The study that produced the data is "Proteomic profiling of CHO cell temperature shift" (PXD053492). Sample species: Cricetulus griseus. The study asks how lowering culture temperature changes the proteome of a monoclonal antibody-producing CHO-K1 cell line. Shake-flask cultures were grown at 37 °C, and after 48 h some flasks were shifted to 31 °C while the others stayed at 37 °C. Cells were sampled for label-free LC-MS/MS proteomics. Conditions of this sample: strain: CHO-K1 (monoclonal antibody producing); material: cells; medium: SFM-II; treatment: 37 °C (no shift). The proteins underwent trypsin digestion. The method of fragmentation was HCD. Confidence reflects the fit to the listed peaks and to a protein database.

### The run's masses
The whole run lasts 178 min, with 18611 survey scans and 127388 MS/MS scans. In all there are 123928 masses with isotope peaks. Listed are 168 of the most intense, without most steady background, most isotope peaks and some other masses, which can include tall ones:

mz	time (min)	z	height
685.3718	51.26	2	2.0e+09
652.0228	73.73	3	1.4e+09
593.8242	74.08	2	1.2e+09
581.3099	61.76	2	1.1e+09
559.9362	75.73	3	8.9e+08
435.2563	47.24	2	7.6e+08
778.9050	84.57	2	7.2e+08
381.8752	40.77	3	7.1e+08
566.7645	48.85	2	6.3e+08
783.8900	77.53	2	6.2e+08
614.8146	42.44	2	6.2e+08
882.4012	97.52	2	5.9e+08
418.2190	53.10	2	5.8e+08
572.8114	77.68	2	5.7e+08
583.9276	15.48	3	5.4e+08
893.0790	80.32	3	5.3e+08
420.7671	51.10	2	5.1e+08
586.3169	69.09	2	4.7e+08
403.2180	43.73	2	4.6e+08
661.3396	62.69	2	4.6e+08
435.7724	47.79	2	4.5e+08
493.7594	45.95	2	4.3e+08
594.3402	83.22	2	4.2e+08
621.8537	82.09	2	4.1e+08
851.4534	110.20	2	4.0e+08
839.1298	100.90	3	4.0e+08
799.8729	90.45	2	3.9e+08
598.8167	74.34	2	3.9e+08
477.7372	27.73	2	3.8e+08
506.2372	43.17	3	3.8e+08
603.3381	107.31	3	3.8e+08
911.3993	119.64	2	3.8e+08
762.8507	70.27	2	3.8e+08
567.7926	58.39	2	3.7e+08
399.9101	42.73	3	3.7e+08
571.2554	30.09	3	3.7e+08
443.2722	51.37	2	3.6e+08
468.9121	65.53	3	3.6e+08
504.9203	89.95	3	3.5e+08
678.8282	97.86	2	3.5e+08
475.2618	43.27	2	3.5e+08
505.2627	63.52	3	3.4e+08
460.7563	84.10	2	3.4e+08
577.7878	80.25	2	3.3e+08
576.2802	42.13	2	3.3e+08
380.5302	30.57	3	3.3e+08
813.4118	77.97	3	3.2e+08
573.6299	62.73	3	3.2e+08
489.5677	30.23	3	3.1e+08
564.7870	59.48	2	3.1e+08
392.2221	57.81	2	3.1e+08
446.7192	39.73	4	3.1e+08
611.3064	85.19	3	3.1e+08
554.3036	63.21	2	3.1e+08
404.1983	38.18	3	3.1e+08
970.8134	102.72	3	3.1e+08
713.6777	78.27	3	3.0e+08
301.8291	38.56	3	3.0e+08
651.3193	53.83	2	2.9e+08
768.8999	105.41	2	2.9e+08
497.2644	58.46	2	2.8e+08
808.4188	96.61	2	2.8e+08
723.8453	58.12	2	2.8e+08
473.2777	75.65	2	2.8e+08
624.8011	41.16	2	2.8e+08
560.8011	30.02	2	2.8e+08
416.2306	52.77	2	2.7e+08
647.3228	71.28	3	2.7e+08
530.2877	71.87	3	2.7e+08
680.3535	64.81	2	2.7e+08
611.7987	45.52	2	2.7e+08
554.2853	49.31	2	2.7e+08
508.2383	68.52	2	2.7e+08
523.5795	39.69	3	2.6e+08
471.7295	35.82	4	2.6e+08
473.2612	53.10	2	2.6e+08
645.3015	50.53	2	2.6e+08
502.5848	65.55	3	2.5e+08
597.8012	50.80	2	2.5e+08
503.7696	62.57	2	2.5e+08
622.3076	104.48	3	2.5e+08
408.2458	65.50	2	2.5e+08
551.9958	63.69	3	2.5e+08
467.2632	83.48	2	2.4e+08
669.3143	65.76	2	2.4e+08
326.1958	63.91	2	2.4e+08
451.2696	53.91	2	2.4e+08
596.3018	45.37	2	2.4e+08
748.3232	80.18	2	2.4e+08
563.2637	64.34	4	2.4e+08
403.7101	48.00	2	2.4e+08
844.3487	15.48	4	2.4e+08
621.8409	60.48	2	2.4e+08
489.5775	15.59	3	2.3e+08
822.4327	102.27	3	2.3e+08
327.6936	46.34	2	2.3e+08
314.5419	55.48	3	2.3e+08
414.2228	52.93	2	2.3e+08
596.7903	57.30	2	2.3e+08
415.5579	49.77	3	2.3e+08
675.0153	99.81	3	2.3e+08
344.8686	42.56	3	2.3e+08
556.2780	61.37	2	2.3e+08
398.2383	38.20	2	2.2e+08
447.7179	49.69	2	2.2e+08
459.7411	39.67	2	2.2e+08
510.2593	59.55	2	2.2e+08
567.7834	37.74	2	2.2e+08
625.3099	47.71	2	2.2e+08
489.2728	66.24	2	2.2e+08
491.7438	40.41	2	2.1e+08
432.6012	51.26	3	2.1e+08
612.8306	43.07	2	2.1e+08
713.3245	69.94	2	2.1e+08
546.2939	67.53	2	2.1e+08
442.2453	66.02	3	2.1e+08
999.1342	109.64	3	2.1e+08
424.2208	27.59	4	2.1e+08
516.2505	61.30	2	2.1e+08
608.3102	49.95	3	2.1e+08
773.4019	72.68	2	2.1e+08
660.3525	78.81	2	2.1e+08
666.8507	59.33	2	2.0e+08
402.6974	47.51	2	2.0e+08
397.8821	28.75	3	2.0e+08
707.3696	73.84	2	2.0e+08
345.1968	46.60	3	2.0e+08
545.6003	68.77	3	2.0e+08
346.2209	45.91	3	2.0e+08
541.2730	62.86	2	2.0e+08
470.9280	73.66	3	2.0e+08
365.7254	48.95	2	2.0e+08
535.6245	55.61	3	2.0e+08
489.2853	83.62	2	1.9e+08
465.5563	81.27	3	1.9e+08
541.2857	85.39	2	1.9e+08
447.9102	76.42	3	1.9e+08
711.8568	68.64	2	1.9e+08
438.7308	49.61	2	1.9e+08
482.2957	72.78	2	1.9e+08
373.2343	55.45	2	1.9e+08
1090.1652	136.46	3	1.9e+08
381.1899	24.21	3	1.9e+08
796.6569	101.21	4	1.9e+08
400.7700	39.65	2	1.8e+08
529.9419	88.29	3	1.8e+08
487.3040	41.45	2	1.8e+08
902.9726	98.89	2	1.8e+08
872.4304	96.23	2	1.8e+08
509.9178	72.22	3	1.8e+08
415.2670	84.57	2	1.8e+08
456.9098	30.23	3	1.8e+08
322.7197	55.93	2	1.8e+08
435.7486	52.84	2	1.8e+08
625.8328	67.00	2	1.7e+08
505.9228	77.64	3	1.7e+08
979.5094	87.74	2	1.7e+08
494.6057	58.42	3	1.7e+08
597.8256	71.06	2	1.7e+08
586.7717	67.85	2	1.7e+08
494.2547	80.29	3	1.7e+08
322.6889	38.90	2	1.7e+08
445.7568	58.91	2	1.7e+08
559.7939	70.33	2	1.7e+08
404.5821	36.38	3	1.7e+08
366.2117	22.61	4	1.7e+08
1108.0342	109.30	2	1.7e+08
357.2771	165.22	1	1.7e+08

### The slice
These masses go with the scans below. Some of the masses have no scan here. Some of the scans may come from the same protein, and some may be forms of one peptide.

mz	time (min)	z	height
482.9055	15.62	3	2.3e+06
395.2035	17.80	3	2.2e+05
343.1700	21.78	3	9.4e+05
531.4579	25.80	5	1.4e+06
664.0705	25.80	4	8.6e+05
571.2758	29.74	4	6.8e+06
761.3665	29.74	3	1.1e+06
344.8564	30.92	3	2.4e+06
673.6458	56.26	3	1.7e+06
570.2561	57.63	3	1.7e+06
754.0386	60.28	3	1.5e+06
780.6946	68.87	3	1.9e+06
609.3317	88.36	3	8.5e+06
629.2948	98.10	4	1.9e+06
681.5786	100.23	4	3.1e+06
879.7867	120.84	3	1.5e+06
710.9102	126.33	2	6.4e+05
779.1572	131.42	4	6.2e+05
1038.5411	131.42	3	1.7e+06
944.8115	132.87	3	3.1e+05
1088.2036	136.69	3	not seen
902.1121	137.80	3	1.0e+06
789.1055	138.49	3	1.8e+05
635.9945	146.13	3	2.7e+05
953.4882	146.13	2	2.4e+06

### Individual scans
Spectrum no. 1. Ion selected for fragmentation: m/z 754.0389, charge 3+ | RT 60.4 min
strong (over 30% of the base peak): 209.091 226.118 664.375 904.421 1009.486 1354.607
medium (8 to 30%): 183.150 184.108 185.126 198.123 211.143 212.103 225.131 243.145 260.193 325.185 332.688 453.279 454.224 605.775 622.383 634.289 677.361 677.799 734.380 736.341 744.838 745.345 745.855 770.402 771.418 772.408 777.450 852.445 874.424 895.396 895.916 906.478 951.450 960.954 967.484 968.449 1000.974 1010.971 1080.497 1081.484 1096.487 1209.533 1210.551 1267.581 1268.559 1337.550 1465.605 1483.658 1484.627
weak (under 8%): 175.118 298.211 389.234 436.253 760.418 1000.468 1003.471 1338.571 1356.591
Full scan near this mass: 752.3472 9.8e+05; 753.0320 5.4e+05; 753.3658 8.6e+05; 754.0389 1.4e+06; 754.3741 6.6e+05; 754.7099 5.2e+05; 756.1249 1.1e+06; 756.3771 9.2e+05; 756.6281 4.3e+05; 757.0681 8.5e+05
Leading candidate: NKPLPNIESGNEDDDSFKIK 0.99
From: Eukaryotic translation initiation factor 5B (Eif5b, A0A8C2LV21)
Annotated peaks: internal PL-28 at 183.150 | internal PN-28 at 184.108 | internal PL at 211.143 | internal PN at 212.103 | b2-18 at 225.131 | b2-17 at 226.118 | b2 at 243.145 | y2 at 260.193 | internal LPN at 325.185 | b6^2 at 332.688 | b7^2 at 389.234 | b4-17 at 436.253 | b4 at 453.279 | y10^2 at 605.775 | y5 at 622.383 | y11^2 at 634.289 | b6 at 664.375 | y12^2 at 677.799 | b7 at 777.450 | y7 at 852.445 | y16-17^2 at 895.916 | y16^2 at 904.421 | y17^2 at 960.954 | y8 at 967.484 | y18-18^2 at 1000.468 | b18^2 at 1000.974 | y18^2 at 1009.486 | y10 at 1210.551 | y11 at 1267.581 | y12 at 1354.607 | y13 at 1483.658

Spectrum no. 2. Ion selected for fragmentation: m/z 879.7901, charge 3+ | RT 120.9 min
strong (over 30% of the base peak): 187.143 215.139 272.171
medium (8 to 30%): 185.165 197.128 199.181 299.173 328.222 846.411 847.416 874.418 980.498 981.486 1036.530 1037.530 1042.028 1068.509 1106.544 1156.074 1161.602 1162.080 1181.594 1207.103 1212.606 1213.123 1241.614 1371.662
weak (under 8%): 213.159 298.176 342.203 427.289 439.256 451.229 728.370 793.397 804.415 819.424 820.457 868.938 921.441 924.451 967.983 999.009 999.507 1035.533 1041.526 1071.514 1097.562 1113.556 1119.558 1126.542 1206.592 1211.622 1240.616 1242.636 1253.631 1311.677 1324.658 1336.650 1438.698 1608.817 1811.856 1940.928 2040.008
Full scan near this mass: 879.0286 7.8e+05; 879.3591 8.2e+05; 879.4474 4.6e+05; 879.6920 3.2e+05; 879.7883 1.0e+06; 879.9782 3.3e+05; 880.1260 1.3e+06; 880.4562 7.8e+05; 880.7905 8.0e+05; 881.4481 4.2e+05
Leading candidate: TIIVEFAQQGLNAALFYENKDPR 0.90
From: Eukaryotic translation initiation factor 5B (Eif5b, A0A8C2LV21)
Annotated peaks: a2 at 187.143 | b2-18 at 197.128 | b2 at 215.139 | y2 at 272.171 | internal QGL at 299.173 | b3 at 328.222 | internal IVE at 342.203 | b4 at 427.289 | y14^2 at 804.415 | y7 at 921.441 | y17^2 at 967.983 | y18^2 at 1041.526 | y8 at 1068.509 | y9 at 1181.594

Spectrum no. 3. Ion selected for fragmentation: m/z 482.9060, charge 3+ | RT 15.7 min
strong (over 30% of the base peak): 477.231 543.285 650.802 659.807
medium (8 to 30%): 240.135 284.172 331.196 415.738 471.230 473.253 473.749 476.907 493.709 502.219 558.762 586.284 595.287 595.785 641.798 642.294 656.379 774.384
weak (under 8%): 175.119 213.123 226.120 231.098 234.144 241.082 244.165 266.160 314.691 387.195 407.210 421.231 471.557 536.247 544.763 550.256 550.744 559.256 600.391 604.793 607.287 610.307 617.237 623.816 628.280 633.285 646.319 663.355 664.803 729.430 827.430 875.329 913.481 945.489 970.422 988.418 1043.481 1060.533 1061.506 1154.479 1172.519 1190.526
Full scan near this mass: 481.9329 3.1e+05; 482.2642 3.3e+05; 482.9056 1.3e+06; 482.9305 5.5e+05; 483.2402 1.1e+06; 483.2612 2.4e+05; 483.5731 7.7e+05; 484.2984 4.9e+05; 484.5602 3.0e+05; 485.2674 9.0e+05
Leading candidate: KEEDDTERLPSK 0.99
From: Protein canopy homolog 4 isoform X1 (Cnpy4, A0A9J7JPI0)
Annotated peaks: internal TE at 231.098 | y2 at 234.144 | b2-18 at 240.135 | y3 at 331.196 | internal TER at 387.195 | y7^2 at 415.738 | y8^2 at 473.253 | p-18^3 at 476.907 | p-17^3 at 477.231 | b8-17^2 at 493.709 | b4 at 502.219 | b9-17^2 at 550.256 | b9^2 at 558.762 | y10-18^2 at 586.284 | y10^2 at 595.287 | y10^2 M+1 at 595.785 | y5 at 600.391 | b10^2 at 607.287 | b5 at 617.237 | b11-18^2 at 641.798 | b11-17^2 at 642.294 | b11^2 at 650.802 | y11^2 at 659.807 | y6 at 729.430 | y8 at 945.489 | y9-17 at 1043.481 | y9 at 1060.533

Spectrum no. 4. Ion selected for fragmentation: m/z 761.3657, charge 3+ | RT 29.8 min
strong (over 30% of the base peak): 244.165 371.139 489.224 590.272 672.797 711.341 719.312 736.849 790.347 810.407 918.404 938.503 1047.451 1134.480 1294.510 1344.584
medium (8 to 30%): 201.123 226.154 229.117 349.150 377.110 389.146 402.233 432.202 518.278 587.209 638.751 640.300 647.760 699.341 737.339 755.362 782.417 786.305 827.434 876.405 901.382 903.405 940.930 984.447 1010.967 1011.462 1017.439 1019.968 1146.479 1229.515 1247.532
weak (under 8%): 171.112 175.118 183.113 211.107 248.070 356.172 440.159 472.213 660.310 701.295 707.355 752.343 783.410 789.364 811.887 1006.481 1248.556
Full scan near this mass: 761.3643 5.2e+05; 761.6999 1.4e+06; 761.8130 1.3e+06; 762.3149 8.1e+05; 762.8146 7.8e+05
Leading candidate: ADREPAAVKPTENNEEESAPK 0.99
From: Eukaryotic translation initiation factor 5B (Eif5b, A0A8C2LV21)
Annotated peaks: internal AV at 171.112 | y2-18 at 226.154 | y2 at 244.165 | b7^2 at 356.172 | y4 at 402.233 | b4 at 472.213 | b10^2 at 518.278 | b6 at 640.300 | y6 at 660.310 | y12^2 at 672.797 | y19^3 at 699.341 | b7 at 711.341 | y13^2 at 736.849 | p-18^3 at 755.362 | a8 at 782.417 | y7 at 789.364 | b8 at 810.407 | b15^2 at 811.887 | b16^2 at 876.405 | y8 at 903.405 | b9 at 938.503 | b17^2 at 940.930 | b18^2 at 984.447 | b19-18^2 at 1010.967 | b19-17^2 at 1011.462 | y9 at 1017.439 | b19^2 at 1019.968 | y10 at 1146.479 | y11-18 at 1229.515 | y11 at 1247.532 | y12 at 1344.584
Probable second peptide in the scan: EVC[Carbamidomethyl]SEQAETGPC[Carbamidomethyl]R [z=2] - y1 at 175.118 | b2 at 229.117 | b3 at 389.146 | y3 at 432.202 | y4 at 489.224 | y5 at 590.272 | y6 at 719.312 | y7 at 790.347 | y8 at 918.404 | y9 at 1047.451 | y10 at 1134.480 | y11 at 1294.510

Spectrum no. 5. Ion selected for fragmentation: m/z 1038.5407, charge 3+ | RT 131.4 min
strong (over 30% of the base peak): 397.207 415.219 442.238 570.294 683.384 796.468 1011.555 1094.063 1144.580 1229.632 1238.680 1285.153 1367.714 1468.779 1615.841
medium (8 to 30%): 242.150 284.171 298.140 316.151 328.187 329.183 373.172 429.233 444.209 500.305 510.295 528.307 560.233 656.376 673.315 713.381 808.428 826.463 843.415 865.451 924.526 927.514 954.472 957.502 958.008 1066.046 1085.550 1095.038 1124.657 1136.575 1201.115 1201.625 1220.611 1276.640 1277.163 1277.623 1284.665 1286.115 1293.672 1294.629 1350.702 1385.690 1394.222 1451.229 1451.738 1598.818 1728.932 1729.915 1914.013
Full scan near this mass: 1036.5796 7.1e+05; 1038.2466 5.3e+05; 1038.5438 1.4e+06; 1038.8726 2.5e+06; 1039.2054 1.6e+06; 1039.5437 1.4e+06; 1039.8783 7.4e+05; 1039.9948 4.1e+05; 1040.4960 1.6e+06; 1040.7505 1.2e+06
Leading candidate: LVDSLQGLTGSEGQIFTENISQLLQSAHK 0.99
From: Anamorsin (Ciapin1, G3HIL4)
Annotated peaks: internal LQ at 242.150 | y2 at 284.171 | internal DSL-18 at 298.140 | internal DSL at 316.151 | b3 at 328.187 | internal SLQ at 329.183 | b4-18 at 397.207 | b4 at 415.219 | y4 at 442.238 | internal DSLQ at 444.209 | a5 at 500.305 | b5-18 at 510.295 | b5 at 528.307 | y5 at 570.294 | y6 at 683.384 | b7 at 713.381 | y7 at 796.468 | y14^2 at 808.428 | b8 at 826.463 | y8 at 924.526 | b9 at 927.514 | y17^2 at 957.502 | y17^2 M+1 at 958.008 | y9 at 1011.555 | y20-17^2 at 1085.550 | y20^2 at 1094.063 | y10 at 1124.657 | y21^2 at 1144.580 | y22^2 at 1201.115 | y22^2 M+1 at 1201.625 | y23-18^2 at 1220.611 | y23^2 at 1229.632 | y11 at 1238.680 | y24-18^2 at 1284.665 | y24-17^2 at 1285.153 | y24^2 at 1293.672 | y12-17 at 1350.702 | y12 at 1367.714 | b14 at 1385.690 | y27^2 at 1451.229 | y13-17 at 1451.738 | y13 at 1468.779 | y14-17 at 1598.818 | y14 at 1615.841 | y15 at 1728.932 | y17 at 1914.013

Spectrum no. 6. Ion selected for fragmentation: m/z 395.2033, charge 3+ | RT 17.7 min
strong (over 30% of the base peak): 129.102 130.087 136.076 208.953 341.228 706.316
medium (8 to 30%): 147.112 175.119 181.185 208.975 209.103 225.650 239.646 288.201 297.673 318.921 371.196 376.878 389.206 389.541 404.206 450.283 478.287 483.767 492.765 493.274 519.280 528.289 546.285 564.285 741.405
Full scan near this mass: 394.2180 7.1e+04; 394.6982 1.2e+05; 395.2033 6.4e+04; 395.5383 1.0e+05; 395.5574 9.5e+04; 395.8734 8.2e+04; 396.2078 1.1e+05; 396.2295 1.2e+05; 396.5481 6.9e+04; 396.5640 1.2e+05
Leading candidate: RLAHC[Carbamidomethyl]EELR 0.99
From: Eukaryotic translation initiation factor 5B (Eif5b, A0A8C2LV21)
Annotated peaks: y1 at 175.119 | b4^2 at 239.646 | y2 at 288.201 | b3 at 341.228 | b4 at 478.287 | y4 at 546.285 | y5 at 706.316

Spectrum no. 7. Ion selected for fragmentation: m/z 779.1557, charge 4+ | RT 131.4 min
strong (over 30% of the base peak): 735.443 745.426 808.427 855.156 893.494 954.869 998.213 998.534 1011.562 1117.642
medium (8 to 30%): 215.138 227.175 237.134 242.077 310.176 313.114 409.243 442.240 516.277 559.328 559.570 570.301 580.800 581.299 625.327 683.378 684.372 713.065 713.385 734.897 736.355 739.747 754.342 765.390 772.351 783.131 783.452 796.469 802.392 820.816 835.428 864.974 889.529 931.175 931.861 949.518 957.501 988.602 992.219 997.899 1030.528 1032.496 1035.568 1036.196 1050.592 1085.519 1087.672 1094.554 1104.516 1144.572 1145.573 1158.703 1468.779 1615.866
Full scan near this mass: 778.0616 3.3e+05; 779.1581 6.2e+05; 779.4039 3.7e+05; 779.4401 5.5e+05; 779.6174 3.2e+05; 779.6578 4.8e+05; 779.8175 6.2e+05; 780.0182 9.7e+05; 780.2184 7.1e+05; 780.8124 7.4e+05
Same neutral mass as scan 5, in a different charge state and at about the same time. Recurring here: that scan's y6, y7, y9, y13, y14, y14^2, y17^2 and y21^2.
Leading candidate: LVDSLQGLTGSEGQIFTENISQLLQSAHK 0.90
From: Anamorsin (Ciapin1, G3HIL4)
Annotated peaks: b3-18 at 310.176 | y4 at 442.240 | y5 at 570.301 | y6 at 683.378 | y12^2 at 684.372 | b7 at 713.385 | y13^2 at 734.897 | y7 at 796.469 | y14^2 at 808.427 | y15^2 at 864.974 | y17^2 at 957.501 | y9 at 1011.562 | y21^2 at 1144.572 | y13 at 1468.779 | y14 at 1615.866

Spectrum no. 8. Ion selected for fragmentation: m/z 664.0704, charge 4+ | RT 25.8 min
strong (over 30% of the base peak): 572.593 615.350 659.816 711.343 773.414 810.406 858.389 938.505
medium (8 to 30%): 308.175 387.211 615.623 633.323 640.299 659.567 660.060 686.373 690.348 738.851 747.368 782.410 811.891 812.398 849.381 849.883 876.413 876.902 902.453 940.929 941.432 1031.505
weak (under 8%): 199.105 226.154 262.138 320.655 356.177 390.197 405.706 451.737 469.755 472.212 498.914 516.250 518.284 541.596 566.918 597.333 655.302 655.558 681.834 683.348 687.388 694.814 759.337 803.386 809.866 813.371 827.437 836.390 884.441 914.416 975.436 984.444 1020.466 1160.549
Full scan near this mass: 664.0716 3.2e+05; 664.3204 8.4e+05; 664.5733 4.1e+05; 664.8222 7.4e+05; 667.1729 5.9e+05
Relative to scan 4, this peptide measures about 371.18 Da heavier. Recurring here: that scan's b7, b7^2, b8, b9, b15^2, b16^2, b17^2 and b18^2. Shifted by that mass, divided by the ion's charge: that scan's y2 to 615.350 (y5 here), y4 to 773.414 (y7 here), y6 to 1031.505 (y9 here), y7 to 1160.549 (y10 here), y12^2 to 858.389 (y15^2 here).
Leading candidate: ADREPAAVKPTENNEEESAPKQDK 0.99
From: Eukaryotic translation initiation factor 5B (Eif5b, A0A8C2LV21)
Annotated peaks: internal PT at 199.105 | internal KP at 226.154 | y2 at 262.138 | y5^2 at 308.175 | b6^2 at 320.655 | b7^2 at 356.177 | y7^2 at 387.211 | y3 at 390.197 | b8^2 at 405.706 | y8^2 at 451.737 | b9^2 at 469.755 | b4 at 472.212 | y9^2 at 516.250 | y4 at 518.284 | b15^3 at 541.596 | y15^3 at 572.593 | y5-18 at 597.333 | y5 at 615.350 | b12^2 at 633.323 | b6 at 640.299 | p-18^4 at 659.567 | p-17^4 at 659.816 | b13-17^2 at 681.834 | a7 at 683.348 | y6 at 686.373 | b13^2 at 690.348 | y12^2 at 694.814 | b7 at 711.343 | b14-17^2 at 738.851 | b14^2 at 747.368 | y13^2 at 759.337 | y7 at 773.414 | a8 at 782.410 | b15-17^2 at 803.386 | y14^2 at 809.866 | b8 at 810.406 | b15^2 at 811.891 | b15^2 M+1 at 812.398 | b23^3 at 836.390 | y15-18^2 at 849.381 | y15-17^2 at 849.883 | y15^2 at 858.389 | b16^2 at 876.413 | y8-18 at 884.441 | y8 at 902.453 | b9 at 938.505 | b17^2 at 940.929 | b17^2 M+1 at 941.432 | b18-18^2 at 975.436 | b18^2 at 984.444 | y9 at 1031.505 | y10 at 1160.549

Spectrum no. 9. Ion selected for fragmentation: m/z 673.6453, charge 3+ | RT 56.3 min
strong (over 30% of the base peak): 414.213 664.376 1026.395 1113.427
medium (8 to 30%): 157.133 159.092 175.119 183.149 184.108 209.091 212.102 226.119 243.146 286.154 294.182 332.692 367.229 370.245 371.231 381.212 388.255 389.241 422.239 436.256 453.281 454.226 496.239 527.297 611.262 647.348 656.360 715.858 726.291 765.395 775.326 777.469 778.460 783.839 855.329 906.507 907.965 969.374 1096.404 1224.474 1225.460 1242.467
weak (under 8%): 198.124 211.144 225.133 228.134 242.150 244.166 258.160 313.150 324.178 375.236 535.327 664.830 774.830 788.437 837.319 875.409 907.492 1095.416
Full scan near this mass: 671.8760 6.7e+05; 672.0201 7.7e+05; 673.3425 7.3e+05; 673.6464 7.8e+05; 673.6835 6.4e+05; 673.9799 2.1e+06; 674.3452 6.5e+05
Against scan 1, the neutral mass is about 241.18 Da lighter. Recurring here: scan 1's b2, b4, b6, b6^2 and b7^2. Moved by the same mass: scan 1's y5 to 381.212 (y3 here), y7 to 611.262 (y5 here), y8 to 726.291 (y6 here), y10 to 969.374 (y8 here), y11 to 1026.395 (y9 here).
Leading candidate: NKPLPNIESGNEDDDSFK 0.99
From: Eukaryotic translation initiation factor 5B (Eif5b, A0A8C2LV21)
Annotated peaks: internal PL-28 at 183.149 | internal PN-28 at 184.108 | internal PL at 211.144 | internal PN at 212.102 | b2-18 at 225.133 | b2-17 at 226.119 | internal NI at 228.134 | b2 at 243.146 | y2 at 294.182 | b6-17^2 at 324.178 | b6^2 at 332.692 | y3 at 381.212 | b7^2 at 389.241 | internal PLPN at 422.239 | b4-17 at 436.256 | b4 at 453.281 | internal PNIE at 454.226 | y4 at 496.239 | y5 at 611.262 | b6-17 at 647.348 | b6 at 664.376 | y6 at 726.291 | y14-18^2 at 774.830 | y14-17^2 at 775.326 | b7 at 777.469 | y14^2 at 783.839 | y7-18 at 837.319 | y7 at 855.329 | b8 at 906.507 | y8 at 969.374 | y9 at 1026.395 | y10-18 at 1095.416 | y10-17 at 1096.404 | y10 at 1113.427 | y11-18 at 1224.474 | y11-17 at 1225.460 | y11 at 1242.467

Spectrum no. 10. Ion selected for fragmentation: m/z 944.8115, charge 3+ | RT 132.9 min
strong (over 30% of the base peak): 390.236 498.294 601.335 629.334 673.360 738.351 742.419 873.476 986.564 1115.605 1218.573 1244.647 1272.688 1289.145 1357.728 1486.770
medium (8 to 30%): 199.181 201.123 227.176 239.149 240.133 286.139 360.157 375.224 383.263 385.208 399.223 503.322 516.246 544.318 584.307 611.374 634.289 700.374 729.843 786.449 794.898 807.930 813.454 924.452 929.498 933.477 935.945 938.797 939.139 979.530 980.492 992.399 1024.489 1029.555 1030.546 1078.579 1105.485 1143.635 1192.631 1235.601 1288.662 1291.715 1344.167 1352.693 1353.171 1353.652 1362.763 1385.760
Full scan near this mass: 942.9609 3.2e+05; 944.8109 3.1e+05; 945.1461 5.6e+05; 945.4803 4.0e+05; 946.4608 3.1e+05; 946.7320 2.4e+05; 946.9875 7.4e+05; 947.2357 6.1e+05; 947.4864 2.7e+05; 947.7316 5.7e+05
Leading candidate: KQDFDENDILKELEELSLEAQGIR 0.99
From: Eukaryotic translation initiation factor 5B (Eif5b, A0A8C2LV21)
Annotated peaks: internal IL-28 at 199.181 | internal LS at 201.123 | internal IL at 227.176 | b2-18 at 239.149 | b2-17 at 240.133 | y7-17^2 at 385.208 | y5 at 544.318 | b5 at 634.289 | y6 at 673.360 | b12-17^2 at 729.843 | b12^2 at 738.351 | y7 at 786.449 | b13^2 at 794.898 | y14^2 at 807.930 | y8 at 873.476 | p-18^3 at 938.797 | p-17^3 at 939.139 | b16^2 at 980.492 | y9 at 986.564 | b8 at 992.399 | b9 at 1105.485 | y10 at 1115.605 | b10 at 1218.573 | b21-18^2 at 1235.601 | y11 at 1244.647 | y22^2 at 1288.662 | y23-17^2 at 1344.167 | y23^2 at 1352.693 | y12 at 1357.728 | y13 at 1486.770

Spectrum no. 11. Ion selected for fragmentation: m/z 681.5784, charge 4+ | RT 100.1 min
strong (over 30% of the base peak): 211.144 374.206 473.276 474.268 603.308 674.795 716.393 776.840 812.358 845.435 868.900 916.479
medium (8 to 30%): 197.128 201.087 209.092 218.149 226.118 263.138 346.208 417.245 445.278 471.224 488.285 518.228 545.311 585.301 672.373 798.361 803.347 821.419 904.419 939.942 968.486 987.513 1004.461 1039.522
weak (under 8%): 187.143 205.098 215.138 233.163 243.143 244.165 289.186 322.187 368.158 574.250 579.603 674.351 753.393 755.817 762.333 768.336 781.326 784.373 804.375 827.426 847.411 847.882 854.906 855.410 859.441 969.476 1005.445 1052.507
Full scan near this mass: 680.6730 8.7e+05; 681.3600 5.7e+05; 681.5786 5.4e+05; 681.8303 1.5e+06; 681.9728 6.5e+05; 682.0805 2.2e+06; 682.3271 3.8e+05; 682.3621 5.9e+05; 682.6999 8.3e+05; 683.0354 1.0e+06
Leading candidate: NKSEDSTKDDIDFGALAAEIEGAGAAK 0.99
From: Eukaryotic translation initiation factor 5B (Eif5b, A0A8C2LV21)
Annotated peaks: internal AE at 201.087 | internal FG at 205.098 | y2 at 218.149 | b2-17 at 226.118 | b2 at 243.143 | y3 at 289.186 | y4 at 346.208 | y5 at 417.245 | y6 at 474.268 | b14^3 at 518.228 | b5 at 574.250 | b16^3 at 579.603 | y7-18 at 585.301 | y7 at 603.308 | b12^2 at 674.795 | y8 at 716.393 | b14^2 at 776.840 | b15-18^2 at 803.347 | b15^2 at 812.358 | y9-18 at 827.426 | y9 at 845.435 | b16^2 at 868.900 | b17^2 at 904.419 | y10 at 916.479 | b18^2 at 939.942 | y11 at 987.513 | b19^2 at 1004.461 | b9 at 1005.445

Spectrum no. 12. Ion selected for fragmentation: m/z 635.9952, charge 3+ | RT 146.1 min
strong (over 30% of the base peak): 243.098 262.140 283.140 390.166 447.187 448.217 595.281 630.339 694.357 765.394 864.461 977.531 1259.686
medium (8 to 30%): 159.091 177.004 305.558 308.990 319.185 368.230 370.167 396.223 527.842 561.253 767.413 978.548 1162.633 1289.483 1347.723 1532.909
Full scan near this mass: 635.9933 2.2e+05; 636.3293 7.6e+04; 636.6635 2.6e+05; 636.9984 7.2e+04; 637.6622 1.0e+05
Leading candidate: [Acetyl]-AEFGISPGQLVAVFWDK 0.99
From: Anamorsin (Ciapin1, G3HIL4)
Annotated peaks: W immonium at 159.091 | b2 at 243.098 | y2 at 262.140 | internal PGQ at 283.140 | b3 at 390.166 | internal PGQL at 396.223 | b4 at 447.187 | y3 at 448.217 | y4 at 595.281 | y11^2 at 630.339 | y5 at 694.357 | y6 at 765.394 | y7 at 864.461 | y8 at 977.531 | y10 at 1162.633 | y11 at 1259.686

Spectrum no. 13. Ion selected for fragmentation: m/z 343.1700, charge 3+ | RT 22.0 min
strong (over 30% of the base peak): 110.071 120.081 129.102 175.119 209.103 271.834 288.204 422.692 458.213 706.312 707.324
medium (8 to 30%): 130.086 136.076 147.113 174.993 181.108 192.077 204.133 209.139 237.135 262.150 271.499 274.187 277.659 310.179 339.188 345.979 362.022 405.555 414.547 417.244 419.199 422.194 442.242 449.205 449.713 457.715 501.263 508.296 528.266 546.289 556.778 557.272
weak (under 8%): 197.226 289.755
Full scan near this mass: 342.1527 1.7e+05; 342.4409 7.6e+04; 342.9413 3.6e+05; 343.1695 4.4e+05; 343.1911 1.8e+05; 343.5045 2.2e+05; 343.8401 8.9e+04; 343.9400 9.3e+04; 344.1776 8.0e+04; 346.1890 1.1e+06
Relative to scan 6, the neutral mass is about 156.10 Da lighter. The peaks in common include that scan's y1, y2, y4 and y5.
Leading candidate: LAHC[Carbamidomethyl]EELR 0.99
From: Eukaryotic translation initiation factor 5B (Eif5b, A0A8C2LV21)
Annotated peaks: H immonium at 110.071 | y1 at 175.119 | y2 at 288.204 | y3 at 417.244 | y6^2 at 422.194 | y7-17^2 at 449.205 | y7^2 at 457.715 | y4 at 546.289 | y5 at 706.312

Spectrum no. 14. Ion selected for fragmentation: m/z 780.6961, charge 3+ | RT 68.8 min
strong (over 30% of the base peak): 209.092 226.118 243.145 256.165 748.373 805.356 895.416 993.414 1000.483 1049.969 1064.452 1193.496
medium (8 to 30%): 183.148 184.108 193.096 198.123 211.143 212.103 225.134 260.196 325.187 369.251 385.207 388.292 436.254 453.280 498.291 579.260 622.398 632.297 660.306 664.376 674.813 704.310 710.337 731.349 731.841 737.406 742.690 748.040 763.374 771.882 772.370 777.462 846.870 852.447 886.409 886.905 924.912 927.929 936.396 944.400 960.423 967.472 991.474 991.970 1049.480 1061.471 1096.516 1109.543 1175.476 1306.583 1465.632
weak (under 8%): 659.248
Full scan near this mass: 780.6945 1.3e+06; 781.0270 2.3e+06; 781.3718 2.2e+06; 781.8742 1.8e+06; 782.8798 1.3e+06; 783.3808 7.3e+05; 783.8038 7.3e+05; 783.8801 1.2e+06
Relative to scan 1, this peptide measures about 79.97 Da heavier. Shared peaks include that scan's b2, b4, b6, b7, y2, y5, y7 and y8. Moved by the same mass, divided by the ion's charge: that scan's y16^2 to 944.400, y18^2 to 1049.480.
Leading candidate: NKPLPNIES[Phospho]GNEDDDSFKIK 0.95
From: Eukaryotic translation initiation factor 5B (Eif5b, A0A8C2LV21)
Annotated peaks: b2-18 at 225.134 | b2-17 at 226.118 | b2 at 243.145 | y2 at 260.196 | internal LPN at 325.187 | y3 at 388.292 | b4-17 at 436.254 | b4 at 453.280 | y5 at 622.398 | b6 at 664.376 | p-98^3 at 748.040 | p-98^3 M+1 at 748.373 | b7 at 777.462 | y7 at 852.447 | y16-98^2 at 895.416 | y16^2 at 944.400 | y8 at 967.472 | b18-98^2 at 991.970 | y18-98^2 at 1000.483 | y18^2 at 1049.480 | y9 at 1096.516 | y13-98 at 1465.632

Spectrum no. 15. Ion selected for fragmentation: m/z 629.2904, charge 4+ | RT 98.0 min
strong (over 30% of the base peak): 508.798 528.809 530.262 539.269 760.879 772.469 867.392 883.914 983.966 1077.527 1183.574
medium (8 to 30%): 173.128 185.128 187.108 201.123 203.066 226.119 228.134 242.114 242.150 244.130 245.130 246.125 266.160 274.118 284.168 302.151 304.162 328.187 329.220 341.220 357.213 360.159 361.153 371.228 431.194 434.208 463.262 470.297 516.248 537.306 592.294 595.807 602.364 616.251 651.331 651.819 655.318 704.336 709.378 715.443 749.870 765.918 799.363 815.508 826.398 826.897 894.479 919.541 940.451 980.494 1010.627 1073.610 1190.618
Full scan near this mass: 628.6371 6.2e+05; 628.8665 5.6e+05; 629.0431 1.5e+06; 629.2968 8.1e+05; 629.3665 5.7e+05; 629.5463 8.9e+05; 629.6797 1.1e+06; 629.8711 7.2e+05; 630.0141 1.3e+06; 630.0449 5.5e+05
Leading candidate: IC[Carbamidomethyl]SWSLDMLSHPQDSMELVHK isolated at M+1 0.90
From: Cytoplasmic dynein 1 intermediate chain 2 (Dync1i2, A0A9J7G3H3)
Annotated peaks: a2 at 246.125 | y2-18 at 266.160 | b2 at 274.118 | y2 at 284.168 | internal LDM at 360.159 | b3 at 361.153 | y10^2 at 592.294 | b5-18 at 616.251 | y11-18^2 at 651.819 | y12^2 at 704.336 | y13^2 at 760.879 | y14^2 at 826.398 | y14^2 M+1 at 826.897 | y15^2 at 883.914 | y16^2 at 940.451 | y17^2 at 983.966 | y10 at 1183.574
Probable second peptide in the scan: VSGILVQLPLPDHVDER [z=3] - b2 at 187.108 | b3 at 244.130 | y2 at 304.162 | b4 at 357.213 | b5 at 470.297 | y5 at 655.318 | y7 at 867.392 | y9 at 1077.527 | y10 at 1190.618

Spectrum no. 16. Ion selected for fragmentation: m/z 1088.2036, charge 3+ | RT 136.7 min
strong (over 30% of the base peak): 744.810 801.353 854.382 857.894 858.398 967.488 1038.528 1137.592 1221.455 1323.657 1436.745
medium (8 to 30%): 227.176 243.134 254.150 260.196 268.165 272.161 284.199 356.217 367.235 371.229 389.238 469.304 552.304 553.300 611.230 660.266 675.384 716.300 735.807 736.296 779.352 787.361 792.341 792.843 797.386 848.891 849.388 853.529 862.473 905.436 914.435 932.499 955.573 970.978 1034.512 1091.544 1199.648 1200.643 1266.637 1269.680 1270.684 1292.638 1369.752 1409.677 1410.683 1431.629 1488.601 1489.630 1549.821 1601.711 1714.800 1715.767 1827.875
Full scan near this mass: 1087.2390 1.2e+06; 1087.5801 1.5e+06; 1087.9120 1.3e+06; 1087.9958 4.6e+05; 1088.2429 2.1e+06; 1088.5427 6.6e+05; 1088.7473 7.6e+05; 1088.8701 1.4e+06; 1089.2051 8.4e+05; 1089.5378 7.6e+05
Leading candidate: none found

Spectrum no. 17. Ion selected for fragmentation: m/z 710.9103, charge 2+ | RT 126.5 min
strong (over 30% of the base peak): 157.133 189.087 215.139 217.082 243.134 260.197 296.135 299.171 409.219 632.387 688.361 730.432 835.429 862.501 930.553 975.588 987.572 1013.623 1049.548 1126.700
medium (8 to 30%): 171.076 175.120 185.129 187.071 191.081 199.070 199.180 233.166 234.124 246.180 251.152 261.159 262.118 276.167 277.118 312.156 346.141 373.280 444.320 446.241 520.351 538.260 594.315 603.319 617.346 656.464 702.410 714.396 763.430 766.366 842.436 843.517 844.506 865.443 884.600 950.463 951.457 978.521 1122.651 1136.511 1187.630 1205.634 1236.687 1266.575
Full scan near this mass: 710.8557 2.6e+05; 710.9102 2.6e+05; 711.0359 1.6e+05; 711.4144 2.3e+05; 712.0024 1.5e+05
Leading candidate: ALNFLVNEFLLK 0.99
From: LisH domain and HEAT repeat-containing protein (H671_5g14808, A0A061I5P3)
Annotated peaks: a2 at 157.133 | b2 at 185.129 | y2 at 260.197 | b3 at 299.171 | y3 at 373.280 | b4 at 446.241 | y4 at 520.351 | y6 at 763.430 | y7 at 862.501 | y8 at 975.588 | y9 at 1122.651 | y10 at 1236.687

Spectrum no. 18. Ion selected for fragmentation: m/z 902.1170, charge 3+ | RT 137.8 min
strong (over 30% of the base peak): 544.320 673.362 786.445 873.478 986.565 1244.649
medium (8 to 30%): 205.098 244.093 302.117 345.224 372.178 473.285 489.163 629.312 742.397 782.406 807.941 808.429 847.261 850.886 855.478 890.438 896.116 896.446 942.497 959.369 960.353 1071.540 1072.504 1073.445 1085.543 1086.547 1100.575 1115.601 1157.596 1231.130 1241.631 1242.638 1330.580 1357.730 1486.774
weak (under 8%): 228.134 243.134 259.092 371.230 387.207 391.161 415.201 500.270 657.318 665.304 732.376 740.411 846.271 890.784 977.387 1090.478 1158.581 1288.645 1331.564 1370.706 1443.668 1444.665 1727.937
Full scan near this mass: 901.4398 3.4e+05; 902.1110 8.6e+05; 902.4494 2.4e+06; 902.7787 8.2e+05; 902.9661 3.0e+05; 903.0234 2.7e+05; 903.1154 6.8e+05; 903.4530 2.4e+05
Relative to scan 10, this peptide measures about 128.08 Da lighter. Shared peaks include scan 10's y8, y9, y10, y11, y12, y13, y14^2 and y22^2. Moved by the same mass: that scan's b9 to 977.387 (b8 here), b10 to 1090.478 (b9 here).
Leading candidate: QDFDENDILKELEELSLEAQGIR 0.99
From: Eukaryotic translation initiation factor 5B (Eif5b, A0A8C2LV21)
Annotated peaks: internal EL at 243.134 | b2 at 244.093 | internal EE at 259.092 | y3 at 345.224 | internal LKE at 371.230 | internal ELE at 372.178 | b3 at 391.161 | y4 at 473.285 | b4-17 at 489.163 | internal KELE at 500.270 | y5 at 544.320 | b11-18^2 at 665.304 | y6 at 673.362 | y7 at 786.445 | y14^2 at 807.941 | b14-18^2 at 850.886 | y8-18 at 855.478 | y8 at 873.478 | p-18^3 at 896.116 | p-17^3 at 896.446 | b8-18 at 959.369 | b8-17 at 960.353 | b8 at 977.387 | y9 at 986.565 | b18-17^2 at 1072.504 | b9-17 at 1073.445 | b9 at 1090.478 | y10 at 1115.601 | y20^2 at 1157.596 | y21^2 at 1231.130 | y11 at 1244.649 | y22^2 at 1288.645 | b11-17 at 1330.580 | y12 at 1357.730 | b12-17 at 1443.668 | b12-17 M+1 at 1444.665 | y13 at 1486.774 | y15 at 1727.937

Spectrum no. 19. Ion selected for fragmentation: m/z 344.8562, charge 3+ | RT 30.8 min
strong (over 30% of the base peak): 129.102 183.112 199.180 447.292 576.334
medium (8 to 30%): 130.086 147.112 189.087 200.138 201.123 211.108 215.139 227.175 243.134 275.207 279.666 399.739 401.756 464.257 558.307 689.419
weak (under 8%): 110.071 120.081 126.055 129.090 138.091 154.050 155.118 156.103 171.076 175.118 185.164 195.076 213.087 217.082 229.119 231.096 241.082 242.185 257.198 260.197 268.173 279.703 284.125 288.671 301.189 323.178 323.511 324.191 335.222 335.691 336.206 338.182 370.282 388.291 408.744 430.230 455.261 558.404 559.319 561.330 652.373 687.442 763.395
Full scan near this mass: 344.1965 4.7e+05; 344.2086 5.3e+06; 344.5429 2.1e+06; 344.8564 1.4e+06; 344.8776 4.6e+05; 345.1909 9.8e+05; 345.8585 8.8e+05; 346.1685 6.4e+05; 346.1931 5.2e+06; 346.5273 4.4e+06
Leading candidate: SEEEGLKLK 0.99
From: Eukaryotic translation initiation factor 5B (Eif5b, A0A8C2LV21)
Annotated peaks: y1-18 at 129.102 | y1-17 at 130.086 | y1 at 147.112 | a2 at 189.087 | b2 at 217.082 | y2-18 at 242.185 | y2 at 260.197 | y5^2 at 279.703 | y6-18^2 at 335.222 | y3-18 at 370.282 | y3 at 388.291 | y7-18^2 at 399.739 | y7^2 at 408.744 | y8-18^2 at 464.257 | y5 at 558.404 | y6 at 687.442

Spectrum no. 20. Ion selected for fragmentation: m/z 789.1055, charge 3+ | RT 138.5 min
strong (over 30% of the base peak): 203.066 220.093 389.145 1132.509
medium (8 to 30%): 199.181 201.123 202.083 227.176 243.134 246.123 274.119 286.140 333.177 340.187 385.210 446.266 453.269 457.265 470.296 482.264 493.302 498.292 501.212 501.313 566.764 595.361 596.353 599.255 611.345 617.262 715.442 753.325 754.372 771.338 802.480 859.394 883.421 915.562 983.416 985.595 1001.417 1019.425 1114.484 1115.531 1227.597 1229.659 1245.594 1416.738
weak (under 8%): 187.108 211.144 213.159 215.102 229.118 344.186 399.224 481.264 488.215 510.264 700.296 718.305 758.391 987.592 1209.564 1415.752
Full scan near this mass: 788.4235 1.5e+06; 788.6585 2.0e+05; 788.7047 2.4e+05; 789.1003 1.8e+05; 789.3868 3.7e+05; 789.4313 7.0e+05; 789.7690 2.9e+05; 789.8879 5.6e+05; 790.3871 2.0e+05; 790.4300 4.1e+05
Leading candidate: VDLGIPLELWDEPSVEVTLLK 0.90
From: Protein canopy homolog 4 isoform X1 (Cnpy4, A0A9J7JPI0)
Annotated peaks: a2 at 187.108 | b2 at 215.102 | b4 at 385.210 | a5 at 470.296 | y9^2 at 493.302 | b5 at 498.292 | y9 at 985.595 | y11 at 1229.659 | y12 at 1415.752
Probable second peptide in the scan: SWDVETATELLLSN [z=2] - y2 at 220.093 | b2 at 274.119 | y3 at 333.177 | b3 at 389.145 | b4 at 488.215 | b5 at 617.262 | b6 at 718.305 | b11 at 1245.594

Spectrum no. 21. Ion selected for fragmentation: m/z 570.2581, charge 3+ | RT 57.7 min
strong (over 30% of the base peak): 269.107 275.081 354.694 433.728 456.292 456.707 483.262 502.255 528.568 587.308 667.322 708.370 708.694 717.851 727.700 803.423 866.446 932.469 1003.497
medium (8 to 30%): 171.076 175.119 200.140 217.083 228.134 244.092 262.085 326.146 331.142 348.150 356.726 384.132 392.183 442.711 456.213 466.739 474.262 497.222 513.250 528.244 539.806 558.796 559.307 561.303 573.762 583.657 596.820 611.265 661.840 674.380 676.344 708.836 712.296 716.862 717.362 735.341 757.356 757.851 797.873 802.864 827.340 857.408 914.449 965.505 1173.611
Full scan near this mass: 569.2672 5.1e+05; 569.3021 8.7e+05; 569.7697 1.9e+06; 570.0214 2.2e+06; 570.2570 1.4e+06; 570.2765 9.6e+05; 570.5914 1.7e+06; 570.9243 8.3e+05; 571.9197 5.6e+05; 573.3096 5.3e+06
Leading candidate: NC[Carbamidomethyl]TC[Carbamidomethyl]GLAEELEREK 0.99
From: Anamorsin (Ciapin1, G3HIL4)
Annotated peaks: b2 at 275.081 | internal C[Carbamidomethyl]GL at 331.142 | y7^2 at 466.739 | y8^2 at 502.255 | y9^2 at 558.796 | y4 at 561.303 | y10^2 at 587.308 | y11^2 at 667.322 | y5 at 674.380 | y12-18^2 at 708.836 | y12^2 at 717.851 | y13^2 at 797.873 | y6 at 803.423 | y7-18 at 914.449 | y7 at 932.469 | y8 at 1003.497 | y10 at 1173.611
Probable second peptide in the scan: MHDLNTDQENLVGTHDAPIR [z=4] - y1 at 175.119 | b2 at 269.107 | b3 at 384.132 | y4 at 456.292 | b7 at 827.340 | y8 at 866.446

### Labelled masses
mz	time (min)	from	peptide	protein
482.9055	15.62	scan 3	KEEDDTERLPSK	Cnpy4
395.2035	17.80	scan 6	RLAHC[Carbamidomethyl]EELR	Eif5b
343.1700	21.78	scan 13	LAHC[Carbamidomethyl]EELR	Eif5b
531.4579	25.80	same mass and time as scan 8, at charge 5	ADREPAAVKPTENNEEESAPKQDK	Eif5b
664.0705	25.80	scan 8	ADREPAAVKPTENNEEESAPKQDK	Eif5b
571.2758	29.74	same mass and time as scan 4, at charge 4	ADREPAAVKPTENNEEESAPK	Eif5b
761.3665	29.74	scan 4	ADREPAAVKPTENNEEESAPK	Eif5b
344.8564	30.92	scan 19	SEEEGLKLK	Eif5b
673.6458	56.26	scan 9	NKPLPNIESGNEDDDSFK	Eif5b
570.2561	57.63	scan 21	NC[Carbamidomethyl]TC[Carbamidomethyl]GLAEELEREK	Ciapin1
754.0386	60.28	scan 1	NKPLPNIESGNEDDDSFKIK	Eif5b
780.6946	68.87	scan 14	NKPLPNIES[Phospho]GNEDDDSFKIK	Eif5b
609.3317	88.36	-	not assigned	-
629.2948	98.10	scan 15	IC[Carbamidomethyl]SWSLDMLSHPQDSMELVHK isolated at M+1	Dync1i2
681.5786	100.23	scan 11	NKSEDSTKDDIDFGALAAEIEGAGAAK	Eif5b
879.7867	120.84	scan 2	TIIVEFAQQGLNAALFYENKDPR	Eif5b
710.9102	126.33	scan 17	ALNFLVNEFLLK	LisH domain and HEAT repeat-containing protein (A0A061I5P3)
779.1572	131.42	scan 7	LVDSLQGLTGSEGQIFTENISQLLQSAHK	Ciapin1
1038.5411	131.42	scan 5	LVDSLQGLTGSEGQIFTENISQLLQSAHK	Ciapin1
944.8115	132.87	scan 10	KQDFDENDILKELEELSLEAQGIR	Eif5b
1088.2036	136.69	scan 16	not assigned	-
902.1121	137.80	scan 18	QDFDENDILKELEELSLEAQGIR	Eif5b
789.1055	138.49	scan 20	VDLGIPLELWDEPSVEVTLLK	Cnpy4
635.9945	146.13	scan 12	[Acetyl]-AEFGISPGQLVAVFWDK	Ciapin1
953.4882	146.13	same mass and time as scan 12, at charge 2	[Acetyl]-AEFGISPGQLVAVFWDK	Ciapin1

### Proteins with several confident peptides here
- Scans 1, 2, 4, 6, 8, 9, 10, 11, 13, 14, 18 and 19: 11 peptides of Eukaryotic translation initiation factor 5B (Eif5b, A0A8C2LV21). These scans cover residues 7-33, 50-97, 206-225, 275-283, 790-812 and 846-854 of its 1217 residues.
- Scans 3 and 20: 2 peptides of Protein canopy homolog 4 isoform X1 (Cnpy4, A0A9J7JPI0). These scans cover residues 32-43 and 139-159 of its 242 residues.
- Scans 5, 7, 12 and 21: 3 peptides of Anamorsin (Ciapin1, G3HIL4). These scans cover residues 2-18, 28-56 and 246-259 of its 309 residues.